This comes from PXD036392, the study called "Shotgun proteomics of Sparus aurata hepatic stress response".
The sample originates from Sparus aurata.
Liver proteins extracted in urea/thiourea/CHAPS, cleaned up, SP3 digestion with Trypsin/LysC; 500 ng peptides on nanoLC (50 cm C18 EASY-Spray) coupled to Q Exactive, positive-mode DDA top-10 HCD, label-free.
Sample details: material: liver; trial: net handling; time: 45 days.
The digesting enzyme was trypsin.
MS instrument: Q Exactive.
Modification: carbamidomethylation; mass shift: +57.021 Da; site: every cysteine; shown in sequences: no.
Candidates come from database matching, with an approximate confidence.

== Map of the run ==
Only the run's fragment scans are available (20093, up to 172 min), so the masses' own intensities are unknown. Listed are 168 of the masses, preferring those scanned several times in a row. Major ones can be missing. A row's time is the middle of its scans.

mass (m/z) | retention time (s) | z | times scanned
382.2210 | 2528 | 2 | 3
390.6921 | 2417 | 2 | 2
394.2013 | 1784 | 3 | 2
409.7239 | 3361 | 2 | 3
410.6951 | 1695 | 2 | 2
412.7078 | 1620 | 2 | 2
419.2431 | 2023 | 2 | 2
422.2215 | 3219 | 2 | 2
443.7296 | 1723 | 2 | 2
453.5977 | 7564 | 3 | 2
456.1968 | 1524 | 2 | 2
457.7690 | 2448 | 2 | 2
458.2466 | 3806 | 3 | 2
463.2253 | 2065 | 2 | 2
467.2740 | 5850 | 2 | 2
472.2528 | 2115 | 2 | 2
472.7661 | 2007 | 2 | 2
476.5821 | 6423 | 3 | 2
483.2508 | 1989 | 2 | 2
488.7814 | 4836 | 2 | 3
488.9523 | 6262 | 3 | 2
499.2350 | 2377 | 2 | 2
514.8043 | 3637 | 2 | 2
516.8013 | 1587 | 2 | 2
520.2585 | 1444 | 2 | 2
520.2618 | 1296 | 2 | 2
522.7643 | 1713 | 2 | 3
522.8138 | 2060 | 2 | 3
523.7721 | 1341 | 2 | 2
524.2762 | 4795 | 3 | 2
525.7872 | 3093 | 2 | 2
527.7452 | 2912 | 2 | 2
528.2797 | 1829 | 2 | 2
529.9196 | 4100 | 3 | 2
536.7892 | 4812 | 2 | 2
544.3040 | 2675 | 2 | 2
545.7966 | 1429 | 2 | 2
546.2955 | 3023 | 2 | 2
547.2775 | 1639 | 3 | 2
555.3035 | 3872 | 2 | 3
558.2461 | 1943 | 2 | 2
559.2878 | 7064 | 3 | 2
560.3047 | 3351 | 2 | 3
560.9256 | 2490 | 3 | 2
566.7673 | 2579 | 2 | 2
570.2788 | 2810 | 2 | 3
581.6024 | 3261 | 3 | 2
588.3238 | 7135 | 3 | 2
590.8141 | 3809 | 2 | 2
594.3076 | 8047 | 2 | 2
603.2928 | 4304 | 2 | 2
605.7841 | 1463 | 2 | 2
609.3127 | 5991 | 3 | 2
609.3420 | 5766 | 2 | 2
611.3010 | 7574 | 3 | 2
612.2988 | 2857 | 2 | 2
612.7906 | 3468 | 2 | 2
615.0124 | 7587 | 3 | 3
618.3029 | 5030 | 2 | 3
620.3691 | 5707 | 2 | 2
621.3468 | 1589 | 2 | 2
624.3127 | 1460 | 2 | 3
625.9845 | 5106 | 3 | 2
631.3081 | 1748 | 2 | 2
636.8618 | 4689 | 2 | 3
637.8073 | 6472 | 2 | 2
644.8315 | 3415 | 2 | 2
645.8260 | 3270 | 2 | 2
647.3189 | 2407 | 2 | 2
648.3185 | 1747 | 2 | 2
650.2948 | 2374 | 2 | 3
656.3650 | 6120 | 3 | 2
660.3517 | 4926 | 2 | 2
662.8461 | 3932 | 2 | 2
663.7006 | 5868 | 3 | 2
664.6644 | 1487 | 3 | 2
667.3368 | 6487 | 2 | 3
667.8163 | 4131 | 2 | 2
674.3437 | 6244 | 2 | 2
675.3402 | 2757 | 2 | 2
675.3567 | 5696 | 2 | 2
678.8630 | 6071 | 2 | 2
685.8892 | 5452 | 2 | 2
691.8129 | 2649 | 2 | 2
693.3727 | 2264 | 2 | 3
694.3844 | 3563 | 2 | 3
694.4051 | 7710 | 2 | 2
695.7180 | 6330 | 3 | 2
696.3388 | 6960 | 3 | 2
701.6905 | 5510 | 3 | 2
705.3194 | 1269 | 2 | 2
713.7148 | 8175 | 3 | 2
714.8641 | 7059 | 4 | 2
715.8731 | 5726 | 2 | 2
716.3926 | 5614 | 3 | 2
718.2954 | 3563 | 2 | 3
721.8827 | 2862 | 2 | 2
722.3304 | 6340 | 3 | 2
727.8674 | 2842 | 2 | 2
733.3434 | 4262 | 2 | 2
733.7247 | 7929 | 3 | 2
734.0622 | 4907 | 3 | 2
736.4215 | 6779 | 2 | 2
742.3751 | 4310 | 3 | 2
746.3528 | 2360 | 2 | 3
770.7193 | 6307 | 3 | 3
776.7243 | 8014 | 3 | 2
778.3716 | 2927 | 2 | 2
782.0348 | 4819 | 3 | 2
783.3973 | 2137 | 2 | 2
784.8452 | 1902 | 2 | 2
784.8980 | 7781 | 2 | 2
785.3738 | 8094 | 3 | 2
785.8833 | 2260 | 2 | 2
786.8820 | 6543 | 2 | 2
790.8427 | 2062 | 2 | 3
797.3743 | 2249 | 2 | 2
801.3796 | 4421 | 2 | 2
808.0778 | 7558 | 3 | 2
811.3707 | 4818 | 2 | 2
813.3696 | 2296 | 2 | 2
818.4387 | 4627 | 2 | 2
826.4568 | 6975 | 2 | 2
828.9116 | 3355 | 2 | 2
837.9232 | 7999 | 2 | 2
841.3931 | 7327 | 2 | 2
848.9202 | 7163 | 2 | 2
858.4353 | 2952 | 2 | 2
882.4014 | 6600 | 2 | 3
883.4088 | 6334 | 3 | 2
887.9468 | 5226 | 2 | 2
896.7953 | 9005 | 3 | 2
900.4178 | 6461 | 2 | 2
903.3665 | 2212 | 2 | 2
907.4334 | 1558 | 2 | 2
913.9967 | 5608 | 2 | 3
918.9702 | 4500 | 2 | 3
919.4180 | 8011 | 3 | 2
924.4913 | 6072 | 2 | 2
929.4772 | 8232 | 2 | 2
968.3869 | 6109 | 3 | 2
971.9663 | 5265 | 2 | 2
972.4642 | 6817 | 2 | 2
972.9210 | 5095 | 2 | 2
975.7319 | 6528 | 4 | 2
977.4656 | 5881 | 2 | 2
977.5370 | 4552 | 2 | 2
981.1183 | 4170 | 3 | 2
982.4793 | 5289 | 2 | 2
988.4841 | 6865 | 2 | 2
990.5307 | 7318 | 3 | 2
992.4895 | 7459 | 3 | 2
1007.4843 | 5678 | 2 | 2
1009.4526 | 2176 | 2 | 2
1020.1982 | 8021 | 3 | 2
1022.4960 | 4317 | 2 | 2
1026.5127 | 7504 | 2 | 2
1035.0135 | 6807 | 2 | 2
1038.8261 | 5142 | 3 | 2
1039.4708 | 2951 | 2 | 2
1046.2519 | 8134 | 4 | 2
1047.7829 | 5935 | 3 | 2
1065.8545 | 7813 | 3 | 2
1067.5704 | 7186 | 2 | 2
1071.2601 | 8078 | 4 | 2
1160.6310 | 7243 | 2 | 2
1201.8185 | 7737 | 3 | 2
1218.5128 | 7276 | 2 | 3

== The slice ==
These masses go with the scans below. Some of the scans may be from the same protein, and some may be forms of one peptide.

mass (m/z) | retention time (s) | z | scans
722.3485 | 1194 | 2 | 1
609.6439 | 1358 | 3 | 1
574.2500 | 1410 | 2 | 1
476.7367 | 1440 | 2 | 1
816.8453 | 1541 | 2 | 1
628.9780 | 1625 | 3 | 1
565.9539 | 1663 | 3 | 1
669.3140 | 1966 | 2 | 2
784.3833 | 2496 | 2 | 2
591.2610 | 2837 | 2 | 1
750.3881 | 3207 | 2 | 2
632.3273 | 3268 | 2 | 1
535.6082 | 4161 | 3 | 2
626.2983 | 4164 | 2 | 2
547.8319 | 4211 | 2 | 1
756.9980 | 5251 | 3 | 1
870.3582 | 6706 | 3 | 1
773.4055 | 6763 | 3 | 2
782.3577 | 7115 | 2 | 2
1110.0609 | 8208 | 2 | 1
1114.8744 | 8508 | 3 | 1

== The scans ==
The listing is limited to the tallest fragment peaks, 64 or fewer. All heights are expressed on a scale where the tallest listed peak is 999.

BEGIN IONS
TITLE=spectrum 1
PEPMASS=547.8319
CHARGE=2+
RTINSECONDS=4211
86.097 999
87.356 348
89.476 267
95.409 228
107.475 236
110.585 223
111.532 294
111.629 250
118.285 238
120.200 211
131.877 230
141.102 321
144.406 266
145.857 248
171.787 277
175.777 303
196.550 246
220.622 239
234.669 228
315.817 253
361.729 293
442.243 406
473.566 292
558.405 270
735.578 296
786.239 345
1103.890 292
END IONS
What each peak is: 558.405 -> y5, 86.097 -> imm L/I
Interpretation: SYTKGKLLGK
Reliability: 0.60
Could also be: other (0.40)

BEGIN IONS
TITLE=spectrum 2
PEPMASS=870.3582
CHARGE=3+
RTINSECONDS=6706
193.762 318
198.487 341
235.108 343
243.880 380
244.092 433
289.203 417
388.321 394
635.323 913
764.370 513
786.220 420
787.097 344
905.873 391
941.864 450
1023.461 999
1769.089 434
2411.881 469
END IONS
What each peak is: 635.323 -> y5, 764.370 -> y6, 1023.461 -> y9, 244.092 -> b2
Interpretation: DQGQCGSCWAFSTTGAMEGQQFR
Reliability: 0.60
Could also be: other (0.40)

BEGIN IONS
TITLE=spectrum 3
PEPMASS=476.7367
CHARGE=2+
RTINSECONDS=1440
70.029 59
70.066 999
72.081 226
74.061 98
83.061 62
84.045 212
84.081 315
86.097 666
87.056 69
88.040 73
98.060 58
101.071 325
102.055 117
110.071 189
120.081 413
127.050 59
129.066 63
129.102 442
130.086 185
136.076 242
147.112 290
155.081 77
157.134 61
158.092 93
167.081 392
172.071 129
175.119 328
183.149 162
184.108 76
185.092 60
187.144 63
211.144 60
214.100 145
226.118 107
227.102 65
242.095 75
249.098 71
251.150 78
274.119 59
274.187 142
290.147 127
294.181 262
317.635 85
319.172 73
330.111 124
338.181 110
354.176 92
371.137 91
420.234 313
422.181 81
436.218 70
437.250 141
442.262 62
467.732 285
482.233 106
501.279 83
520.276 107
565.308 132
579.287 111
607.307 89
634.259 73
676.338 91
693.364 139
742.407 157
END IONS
What each peak is: 175.119 -> y1, 274.187 -> y2, 437.250 -> y3, 565.308 -> y4, 693.364 -> y5, 158.092 -> y1-NH3, 676.338 -> y5-NH3, 242.095 -> b2-H2O, 371.137 -> b3-NH3, 101.071 -> a1, 467.732 -> p-H2O++, 72.081 -> imm V, 84.045 -> imm Q-NH3, 136.076 -> imm Y
Interpretation: QMQQYVR
Reliability: 0.99

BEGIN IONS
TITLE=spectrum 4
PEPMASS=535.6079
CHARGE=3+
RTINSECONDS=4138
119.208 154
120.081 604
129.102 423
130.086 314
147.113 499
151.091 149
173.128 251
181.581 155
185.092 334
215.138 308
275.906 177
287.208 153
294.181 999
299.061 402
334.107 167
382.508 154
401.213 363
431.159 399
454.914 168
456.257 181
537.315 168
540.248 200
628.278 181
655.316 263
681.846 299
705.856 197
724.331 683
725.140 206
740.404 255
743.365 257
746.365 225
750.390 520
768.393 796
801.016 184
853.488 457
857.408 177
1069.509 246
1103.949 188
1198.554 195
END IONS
What each peak is: 147.113 -> y1, 294.181 -> y2, 540.248 -> y4, 724.331 -> y6, 681.846 -> y13++, 746.365 -> y14++, 456.257 -> b4, 768.393 -> b8, 129.102 -> y1-H2O, 130.086 -> y1-NH3, 750.390 -> b8-H2O, 215.138 -> a2, 740.404 -> a8, 185.092 -> PS internal, 334.107 -> SMD internal, 431.159 -> PSMD internal, 120.081 -> imm F
Interpretation: IEGRPGASLPSMDFK
Reliability: 0.99

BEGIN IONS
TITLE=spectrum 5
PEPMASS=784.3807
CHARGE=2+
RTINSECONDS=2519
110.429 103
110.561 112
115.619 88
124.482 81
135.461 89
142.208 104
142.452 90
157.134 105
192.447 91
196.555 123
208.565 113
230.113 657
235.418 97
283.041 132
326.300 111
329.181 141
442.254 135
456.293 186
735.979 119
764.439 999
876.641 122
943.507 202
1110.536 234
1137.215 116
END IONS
What each peak is: 456.293 -> y4, 764.439 -> y7, 1110.536 -> y10, 230.113 -> b2, 329.181 -> b3
Interpretation: TQVEGCEPPNPAIR
Reliability: 0.90

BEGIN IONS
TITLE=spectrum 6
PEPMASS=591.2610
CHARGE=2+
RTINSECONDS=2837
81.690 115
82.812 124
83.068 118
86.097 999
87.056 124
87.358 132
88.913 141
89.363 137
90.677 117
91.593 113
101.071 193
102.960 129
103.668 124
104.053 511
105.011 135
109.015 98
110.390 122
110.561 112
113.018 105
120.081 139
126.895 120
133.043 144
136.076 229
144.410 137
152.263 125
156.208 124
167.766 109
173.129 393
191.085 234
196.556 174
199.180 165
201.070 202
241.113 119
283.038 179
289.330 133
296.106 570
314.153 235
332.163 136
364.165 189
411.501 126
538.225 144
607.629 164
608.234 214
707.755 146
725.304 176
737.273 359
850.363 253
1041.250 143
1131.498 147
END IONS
What each peak is: 364.165 -> y3, 608.234 -> y5, 737.273 -> y6, 850.363 -> y7, 332.163 -> b3, 296.106 -> y5-NH3++, 201.070 -> b2-H2O, 314.153 -> b3-H2O, 191.085 -> a2, 86.097 -> imm L/I, 104.053 -> imm M, 133.043 -> imm C(cam)
Interpretation: MSLIEEDGCK
Reliability: 0.90

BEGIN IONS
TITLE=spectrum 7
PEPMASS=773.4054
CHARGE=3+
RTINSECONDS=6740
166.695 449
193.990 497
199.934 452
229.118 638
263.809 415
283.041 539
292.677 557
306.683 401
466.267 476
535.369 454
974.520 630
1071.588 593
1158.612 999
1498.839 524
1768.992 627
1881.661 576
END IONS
What each peak is: 974.520 -> y8, 1071.588 -> y9, 1158.612 -> y10, 1498.839 -> y14, 229.118 -> b2
Interpretation: LDSASAFQGAVISPHYDSLLVK
Reliability: 0.60
Could also be: other (0.40)

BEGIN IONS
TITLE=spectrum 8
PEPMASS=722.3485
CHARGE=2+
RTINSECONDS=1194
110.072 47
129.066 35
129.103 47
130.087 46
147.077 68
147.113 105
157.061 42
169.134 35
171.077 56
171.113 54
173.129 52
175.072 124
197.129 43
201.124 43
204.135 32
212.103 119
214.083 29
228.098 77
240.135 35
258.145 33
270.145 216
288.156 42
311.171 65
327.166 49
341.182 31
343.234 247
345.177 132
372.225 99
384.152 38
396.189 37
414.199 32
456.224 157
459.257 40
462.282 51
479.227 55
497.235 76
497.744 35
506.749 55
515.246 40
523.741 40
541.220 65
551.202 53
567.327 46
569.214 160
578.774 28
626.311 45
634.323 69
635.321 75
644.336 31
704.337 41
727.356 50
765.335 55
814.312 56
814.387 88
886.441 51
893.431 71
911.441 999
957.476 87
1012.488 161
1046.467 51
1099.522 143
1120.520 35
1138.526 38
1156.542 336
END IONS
What each peak is: 147.113 -> y1, 343.234 -> y3, 567.327 -> y5, 727.356 -> y6, 814.387 -> y7, 911.441 -> y8, 456.224 -> y8++, 1012.488 -> y9, 506.749 -> y9++, 1099.522 -> y10, 1156.542 -> y11, 578.774 -> y11++, 635.321 -> y12++, 175.072 -> b2, 288.156 -> b3, 345.177 -> b4, 129.103 -> y1-H2O, 130.087 -> y1-NH3, 462.282 -> y4-H2O, 893.431 -> y8-H2O, 497.744 -> y9-H2O++, 1138.526 -> y11-H2O, 626.311 -> y12-H2O++, 157.061 -> b2-H2O, 270.145 -> b3-H2O, 327.166 -> b4-H2O, 414.199 -> b5-H2O, 515.246 -> b6-H2O, 147.077 -> a2, 169.134 -> PV-CO internal, 171.113 -> IG internal, 173.129 -> SI-CO internal, 197.129 -> PV internal, 201.124 -> SI internal, 240.135 -> SIG-H2O internal, 258.145 -> SIG internal, 569.214 -> PSCSH internal, 110.072 -> imm H
Interpretation: SSIGSTPSCSHPVK
Reliability: 0.99

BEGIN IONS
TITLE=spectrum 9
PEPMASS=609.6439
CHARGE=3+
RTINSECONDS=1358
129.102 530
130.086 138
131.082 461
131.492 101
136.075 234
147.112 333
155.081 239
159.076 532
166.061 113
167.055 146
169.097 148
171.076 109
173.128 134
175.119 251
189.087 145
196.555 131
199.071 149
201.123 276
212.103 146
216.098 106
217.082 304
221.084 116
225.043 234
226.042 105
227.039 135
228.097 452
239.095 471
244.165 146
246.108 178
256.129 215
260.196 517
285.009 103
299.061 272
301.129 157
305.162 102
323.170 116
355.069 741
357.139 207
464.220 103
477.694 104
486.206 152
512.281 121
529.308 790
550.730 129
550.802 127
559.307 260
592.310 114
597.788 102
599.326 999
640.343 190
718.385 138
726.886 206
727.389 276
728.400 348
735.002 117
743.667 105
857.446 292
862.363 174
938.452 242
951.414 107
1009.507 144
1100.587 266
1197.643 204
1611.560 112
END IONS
What each peak is: 147.112 -> y1, 260.196 -> y2, 559.307 -> y5, 1100.587 -> y10, 550.802 -> y10++, 1197.643 -> y11, 599.326 -> y11++, 726.886 -> y14++, 159.076 -> b2, 246.108 -> b3, 129.102 -> y1-H2O, 130.086 -> y1-NH3, 228.097 -> b3-H2O, 357.139 -> b4-H2O, 131.082 -> a2, 256.129 -> PGT internal, 323.170 -> PPQ internal, 727.389 -> y14++ M+1
Interpretation: SASEPGTPPQTSKPSDLK
Reliability: 0.90

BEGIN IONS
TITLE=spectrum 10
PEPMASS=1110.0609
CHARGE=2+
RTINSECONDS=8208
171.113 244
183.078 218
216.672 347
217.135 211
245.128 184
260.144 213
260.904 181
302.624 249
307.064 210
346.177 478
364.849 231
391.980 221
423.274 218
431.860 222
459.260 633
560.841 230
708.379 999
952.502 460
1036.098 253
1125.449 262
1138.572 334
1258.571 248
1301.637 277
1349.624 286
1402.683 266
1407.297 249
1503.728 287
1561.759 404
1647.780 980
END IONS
What each peak is: 708.379 -> y6, 952.502 -> y8, 1138.572 -> y10, 1301.637 -> y11, 1402.683 -> y12, 1503.728 -> y13, 1647.780 -> y15, 346.177 -> b3, 459.260 -> b4, 171.113 -> a2, 217.135 -> PF-CO internal, 245.128 -> PF internal
Interpretation: TPFLLSGTTYADLMPHDLAR
Reliability: 0.90

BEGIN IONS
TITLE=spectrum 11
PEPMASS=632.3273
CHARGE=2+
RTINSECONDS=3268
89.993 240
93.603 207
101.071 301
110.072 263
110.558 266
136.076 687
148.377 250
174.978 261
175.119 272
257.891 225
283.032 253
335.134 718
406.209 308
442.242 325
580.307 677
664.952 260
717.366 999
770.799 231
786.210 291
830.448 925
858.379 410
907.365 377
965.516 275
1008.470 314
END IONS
What each peak is: 175.119 -> y1, 580.307 -> y4, 717.366 -> y5, 830.448 -> y6, 335.134 -> b3, 110.072 -> imm H, 136.076 -> imm Y
Interpretation: YGNVIHLYER
Reliability: 0.99

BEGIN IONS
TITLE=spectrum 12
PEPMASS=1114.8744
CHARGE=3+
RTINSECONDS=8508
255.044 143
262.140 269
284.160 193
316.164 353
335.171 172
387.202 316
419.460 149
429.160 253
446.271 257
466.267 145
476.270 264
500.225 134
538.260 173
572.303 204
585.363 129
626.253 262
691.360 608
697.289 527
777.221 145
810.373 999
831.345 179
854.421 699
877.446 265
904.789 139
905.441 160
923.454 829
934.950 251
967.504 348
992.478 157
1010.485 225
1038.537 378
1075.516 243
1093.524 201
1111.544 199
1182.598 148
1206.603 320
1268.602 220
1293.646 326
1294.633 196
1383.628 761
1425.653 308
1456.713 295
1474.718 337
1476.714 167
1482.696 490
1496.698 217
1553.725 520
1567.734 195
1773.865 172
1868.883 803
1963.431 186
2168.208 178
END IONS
What each peak is: 262.140 -> y2, 476.270 -> y4, 691.360 -> y6, 854.421 -> y7, 967.504 -> y8, 1038.537 -> y9, 1268.602 -> y11, 1383.628 -> y12, 1482.696 -> y13, 1553.725 -> y14, 1868.883 -> y17, 934.950 -> y17++, 626.253 -> b6, 697.289 -> b7, 810.373 -> b8, 923.454 -> b9, 1010.485 -> b10, 1111.544 -> b11, 1474.718 -> b14, 905.441 -> b9-H2O, 992.478 -> b10-H2O, 1093.524 -> b11-H2O, 1206.603 -> b12-H2O, 1293.646 -> b13-H2O, 1294.633 -> b13-NH3, 1456.713 -> b14-H2O, 1425.653 -> b27-NH3++, 316.164 -> PAF internal, 387.202 -> PAFA internal
Interpretation: SHNTDAALLSTISYPAFAVDDDALYSQTLDK
Reliability: 0.99

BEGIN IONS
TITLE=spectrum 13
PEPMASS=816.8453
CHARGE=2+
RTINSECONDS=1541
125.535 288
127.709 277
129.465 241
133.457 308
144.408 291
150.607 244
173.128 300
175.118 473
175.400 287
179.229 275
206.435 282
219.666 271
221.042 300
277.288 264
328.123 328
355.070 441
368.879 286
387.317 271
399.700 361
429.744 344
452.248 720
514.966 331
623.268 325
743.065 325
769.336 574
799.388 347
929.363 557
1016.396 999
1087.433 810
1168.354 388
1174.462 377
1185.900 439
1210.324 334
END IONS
What each peak is: 452.248 -> y4, 769.336 -> y7, 929.363 -> y8, 1016.396 -> y9, 1087.433 -> y10, 1174.462 -> y11, 173.128 -> a2
Interpretation: LSGSNSASCSDDGTFK
Reliability: 0.90

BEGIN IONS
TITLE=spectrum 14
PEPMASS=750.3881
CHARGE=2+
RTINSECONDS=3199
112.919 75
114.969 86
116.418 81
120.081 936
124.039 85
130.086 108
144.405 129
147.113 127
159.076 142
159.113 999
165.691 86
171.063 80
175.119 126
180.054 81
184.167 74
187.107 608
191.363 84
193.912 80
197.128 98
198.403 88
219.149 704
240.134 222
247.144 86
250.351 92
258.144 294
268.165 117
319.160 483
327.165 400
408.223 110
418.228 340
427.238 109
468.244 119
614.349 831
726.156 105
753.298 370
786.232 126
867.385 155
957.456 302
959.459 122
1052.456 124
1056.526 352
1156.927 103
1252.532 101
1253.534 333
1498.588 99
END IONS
What each peak is: 147.113 -> y1, 319.160 -> y3, 418.228 -> y4, 614.349 -> y6, 957.456 -> y9, 1056.526 -> y10, 187.107 -> b2, 258.144 -> b3, 130.086 -> y1-NH3, 240.134 -> b3-H2O, 327.165 -> b4-H2O, 159.113 -> a2, 159.076 -> AS internal, 197.128 -> PV internal, 468.244 -> PVVGD internal
Interpretation: SVASVVNNDPVVGDK
Reliability: 0.99

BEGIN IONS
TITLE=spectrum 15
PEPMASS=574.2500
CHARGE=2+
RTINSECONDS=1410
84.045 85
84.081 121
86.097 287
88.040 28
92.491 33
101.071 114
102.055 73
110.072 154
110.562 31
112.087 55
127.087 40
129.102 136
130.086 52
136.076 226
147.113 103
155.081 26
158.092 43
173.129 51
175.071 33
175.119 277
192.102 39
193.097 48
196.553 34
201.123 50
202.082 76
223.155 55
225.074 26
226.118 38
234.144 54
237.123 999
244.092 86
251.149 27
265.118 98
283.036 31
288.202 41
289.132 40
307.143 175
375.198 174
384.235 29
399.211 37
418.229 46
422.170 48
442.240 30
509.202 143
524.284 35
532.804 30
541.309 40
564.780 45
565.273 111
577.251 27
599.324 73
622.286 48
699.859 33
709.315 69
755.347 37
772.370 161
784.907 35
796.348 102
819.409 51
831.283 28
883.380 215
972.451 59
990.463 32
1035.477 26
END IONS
What each peak is: 147.113 -> y1, 307.143 -> y2, 422.170 -> y3, 509.202 -> y4, 622.286 -> y5, 709.315 -> y6, 796.348 -> y7, 883.380 -> y8, 265.118 -> b2, 129.102 -> y1-H2O, 130.086 -> y1-NH3, 289.132 -> y2-H2O, 237.123 -> a2, 173.129 -> SL-CO internal, 175.071 -> SS internal, 201.123 -> SL internal, 84.081 -> imm K-NH3, 86.097 -> imm L/I, 88.040 -> imm D, 136.076 -> imm Y
Interpretation: TYSSSLSDCK
Reliability: 0.99

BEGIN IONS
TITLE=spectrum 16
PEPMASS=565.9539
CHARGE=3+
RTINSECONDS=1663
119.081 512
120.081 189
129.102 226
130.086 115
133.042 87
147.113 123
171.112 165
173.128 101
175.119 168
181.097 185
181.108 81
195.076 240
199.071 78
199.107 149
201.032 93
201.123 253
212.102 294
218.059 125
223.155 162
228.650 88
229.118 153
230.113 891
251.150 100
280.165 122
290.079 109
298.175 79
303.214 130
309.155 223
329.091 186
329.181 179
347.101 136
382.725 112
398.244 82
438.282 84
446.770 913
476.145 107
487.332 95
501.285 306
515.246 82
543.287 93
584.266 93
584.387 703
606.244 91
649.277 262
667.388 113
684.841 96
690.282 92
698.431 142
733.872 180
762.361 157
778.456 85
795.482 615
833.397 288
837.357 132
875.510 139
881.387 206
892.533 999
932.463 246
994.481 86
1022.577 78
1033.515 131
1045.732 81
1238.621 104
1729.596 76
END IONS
Against scan 5, the neutral mass is about 128.09 Da heavier. Shared peaks include that scan's b2 and b3. Shifted by that mass: scan 5's y4 to 584.387 (y5 here), y7 to 892.533 (y8 here), y10 to 1238.621 (y11 here).
What each peak is: 147.113 -> y1, 303.214 -> y2, 487.332 -> y4, 584.387 -> y5, 698.431 -> y6, 795.482 -> y7, 398.244 -> y7++, 892.533 -> y8, 446.770 -> y8++, 1238.621 -> y11, 733.872 -> y13++, 230.113 -> b2, 329.181 -> b3, 515.246 -> b5, 129.102 -> y1-H2O, 130.086 -> y1-NH3, 778.456 -> y7-NH3, 875.510 -> y8-NH3, 212.102 -> b2-H2O, 201.123 -> VE-CO internal, 218.059 -> GC internal, 229.118 -> VE internal, 290.079 -> CE internal, 309.155 -> PPN internal, 329.091 -> EGC-H2O internal, 347.101 -> EGC internal, 438.282 -> PAIR internal, 476.145 -> EGCE internal, 133.042 -> imm C(cam)
Interpretation: TQVEGCEPPNPAIRK
Reliability: 0.99

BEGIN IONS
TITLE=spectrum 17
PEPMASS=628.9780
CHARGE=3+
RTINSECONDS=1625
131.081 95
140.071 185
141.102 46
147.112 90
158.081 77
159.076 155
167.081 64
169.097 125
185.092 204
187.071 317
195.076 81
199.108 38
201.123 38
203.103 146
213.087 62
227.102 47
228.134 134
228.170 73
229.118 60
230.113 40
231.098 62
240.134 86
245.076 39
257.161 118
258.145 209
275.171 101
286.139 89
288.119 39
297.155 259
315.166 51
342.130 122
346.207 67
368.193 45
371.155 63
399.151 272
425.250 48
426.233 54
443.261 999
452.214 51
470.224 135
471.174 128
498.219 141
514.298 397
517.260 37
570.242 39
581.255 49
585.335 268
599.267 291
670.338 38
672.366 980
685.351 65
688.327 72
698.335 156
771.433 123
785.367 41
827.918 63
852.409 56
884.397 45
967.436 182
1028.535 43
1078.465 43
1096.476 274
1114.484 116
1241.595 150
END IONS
What each peak is: 147.112 -> y1, 275.171 -> y2, 346.207 -> y3, 443.261 -> y4, 514.298 -> y5, 585.335 -> y6, 672.366 -> y7, 771.433 -> y8, 1241.595 -> y12, 685.351 -> y13++, 827.918 -> y16++, 231.098 -> b2, 288.119 -> b3, 1114.484 -> b10, 257.161 -> y2-H2O, 258.145 -> y2-NH3, 425.250 -> y4-H2O, 426.233 -> y4-NH3, 213.087 -> b2-H2O, 399.151 -> b4-H2O, 498.219 -> b5-H2O, 852.409 -> b8-H2O, 967.436 -> b9-H2O, 1096.476 -> b10-H2O, 203.103 -> a2, 131.081 -> TG-CO internal, 141.102 -> AP-CO internal, 159.076 -> TG internal, 169.097 -> AP internal, 187.071 -> GE internal, 199.108 -> PE-CO internal, 201.123 -> EV-CO internal, 227.102 -> PE internal, 228.170 -> VK internal, 229.118 -> EV internal, 230.113 -> SAA internal, 240.134 -> AAP internal, 245.076 -> ED internal, 286.139 -> GEV internal, 297.155 -> PAQ internal, 342.130 -> PED internal, 368.193 -> APAQ internal, 470.224 -> KPED internal, 471.174 -> PEDE internal, 570.242 -> PEDEV internal
Interpretation: ETGEVKPEDEVSAAPAQK
Reliability: 0.99

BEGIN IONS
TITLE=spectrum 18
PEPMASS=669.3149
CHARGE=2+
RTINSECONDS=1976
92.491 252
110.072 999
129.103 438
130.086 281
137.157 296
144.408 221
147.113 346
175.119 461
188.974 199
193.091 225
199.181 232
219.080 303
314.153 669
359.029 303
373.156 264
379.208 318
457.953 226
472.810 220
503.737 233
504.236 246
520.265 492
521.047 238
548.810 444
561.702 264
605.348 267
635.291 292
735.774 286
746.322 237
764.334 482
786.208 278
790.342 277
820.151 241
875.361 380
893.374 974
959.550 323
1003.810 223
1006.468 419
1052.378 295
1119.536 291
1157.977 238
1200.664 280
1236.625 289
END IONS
Compared with scan 6, the neutral mass is about 156.11 Da heavier. Moved by the same mass: that scan's y3 to 520.265 (y4 here), y5 to 764.334 (y6 here), y6 to 893.374 (y7 here), y7 to 1006.468 (y8 here).
What each peak is: 175.119 -> y1, 520.265 -> y4, 635.291 -> y5, 764.334 -> y6, 893.374 -> y7, 1006.468 -> y8, 503.737 -> y8++, 1119.536 -> y9, 219.080 -> b2, 746.322 -> y6-H2O, 875.361 -> y7-H2O, 314.153 -> b3-H2O, 504.236 -> y8++ M+1
Interpretation: MSLIEEDGCKR
Reliability: 0.99

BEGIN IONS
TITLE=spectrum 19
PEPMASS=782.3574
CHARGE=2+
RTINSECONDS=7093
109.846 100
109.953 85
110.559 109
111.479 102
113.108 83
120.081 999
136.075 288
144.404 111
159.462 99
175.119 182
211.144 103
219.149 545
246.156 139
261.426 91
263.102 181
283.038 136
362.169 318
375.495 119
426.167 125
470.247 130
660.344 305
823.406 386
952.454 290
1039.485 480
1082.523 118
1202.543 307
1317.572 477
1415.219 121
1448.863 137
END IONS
What each peak is: 175.119 -> y1, 246.156 -> y2, 660.344 -> y5, 823.406 -> y6, 952.454 -> y7, 1039.485 -> y8, 1202.543 -> y9, 1317.572 -> y10, 362.169 -> b3, 219.149 -> a2, 263.102 -> FD internal, 426.167 -> FDY internal, 120.081 -> imm F, 136.075 -> imm Y
Interpretation: VFDYSEYWEVAR
Reliability: 0.99

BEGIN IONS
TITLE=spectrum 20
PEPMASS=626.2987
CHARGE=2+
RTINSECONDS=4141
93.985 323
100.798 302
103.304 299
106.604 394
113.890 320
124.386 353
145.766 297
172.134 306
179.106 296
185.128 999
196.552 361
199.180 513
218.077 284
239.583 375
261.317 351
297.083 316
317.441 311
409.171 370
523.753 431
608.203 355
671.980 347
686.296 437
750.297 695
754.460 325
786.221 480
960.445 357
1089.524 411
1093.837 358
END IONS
What each peak is: 409.171 -> y3, 750.297 -> y6, 185.128 -> b2, 686.296 -> y6-CH4SO
Interpretation: IAVAFPEDM(ox)DK
Reliability: 0.90

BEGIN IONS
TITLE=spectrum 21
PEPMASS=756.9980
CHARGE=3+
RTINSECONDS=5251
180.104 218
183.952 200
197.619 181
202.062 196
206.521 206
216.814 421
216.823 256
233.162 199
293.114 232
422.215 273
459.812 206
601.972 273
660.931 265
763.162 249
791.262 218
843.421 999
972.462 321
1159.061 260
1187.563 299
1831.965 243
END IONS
What each peak is: 843.421 -> y8, 422.215 -> y8++, 972.462 -> y9
Interpretation: DAETSVECEIYEPEAAEAQK
Reliability: 0.60
Could also be: other (0.40)

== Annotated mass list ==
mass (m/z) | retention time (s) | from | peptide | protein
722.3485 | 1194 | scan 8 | SSIGSTPSCSHPVK | D-serine dehydratase (A0A671YLA9)
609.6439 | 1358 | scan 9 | SASEPGTPPQTSKPSDLK | YBX2
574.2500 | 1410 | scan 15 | TYSSSLSDCK | Mx1
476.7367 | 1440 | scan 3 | QMQQYVR | TES
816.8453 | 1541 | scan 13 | LSGSNSASCSDDGTFK | C4b-binding protein alpha chain-like (A0A671WA08)
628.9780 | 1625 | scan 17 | ETGEVKPEDEVSAAPAQK | COPB1
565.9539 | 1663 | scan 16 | TQVEGCEPPNPAIRK | GYS2
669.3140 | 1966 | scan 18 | MSLIEEDGCKR | PYGL
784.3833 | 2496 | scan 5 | TQVEGCEPPNPAIR | GYS2
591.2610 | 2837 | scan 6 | MSLIEEDGCK | PYGL
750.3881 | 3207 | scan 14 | SVASVVNNDPVVGDK | PYGL
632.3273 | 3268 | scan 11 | YGNVIHLYER | Pyruvate carboxylase (A0A671YZ76)
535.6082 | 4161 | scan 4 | IEGRPGASLPSMDFK | Pyruvate carboxylase (A0A671YZ76)
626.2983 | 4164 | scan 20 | IAVAFPEDM(ox)DK | PYGL
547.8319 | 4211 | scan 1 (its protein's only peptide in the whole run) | SYTKGKLLGK (uncertain) | PLK3, if the peptide is right (rests on one peptide)
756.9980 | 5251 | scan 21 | DAETSVECEIYEPEAAEAQK (uncertain) | Fetuin B (A0A671VS13), if the peptide is right
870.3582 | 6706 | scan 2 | DQGQCGSCWAFSTTGAMEGQQFR (uncertain) | CTSL, if the peptide is right
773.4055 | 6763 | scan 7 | LDSASAFQGAVISPHYDSLLVK (uncertain) | Pyruvate carboxylase (A0A671YZ76), if the peptide is right
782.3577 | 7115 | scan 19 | VFDYSEYWEVAR | Pyruvate carboxylase (A0A671YZ76)
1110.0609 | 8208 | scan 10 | TPFLLSGTTYADLMPHDLAR | HADHB
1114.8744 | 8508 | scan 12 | SHNTDAALLSTISYPAFAVDDDALYSQTLDK | PHKB

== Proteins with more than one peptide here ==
- Scans 4, 11 and 19: 3 peptides of Pyruvate carboxylase (PC, A0A671YZ76). These scans cover residues 261-270, 838-849 and 981-995 of its 1186 residues. Scan 7 may belong here too.
- Scans 5 and 16: 2 peptides of Glycogen [starch] synthase (GYS2, A0A671V7A9). These scans cover residues 77-91 of its 704 residues.
- Scans 6, 14, 18 and 20: 4 peptides of Alpha-1,4 glucan phosphorylase (PYGL, A0A671WEA0). These scans cover residues 413-423, 427-437 and 624-638 of its 853 residues.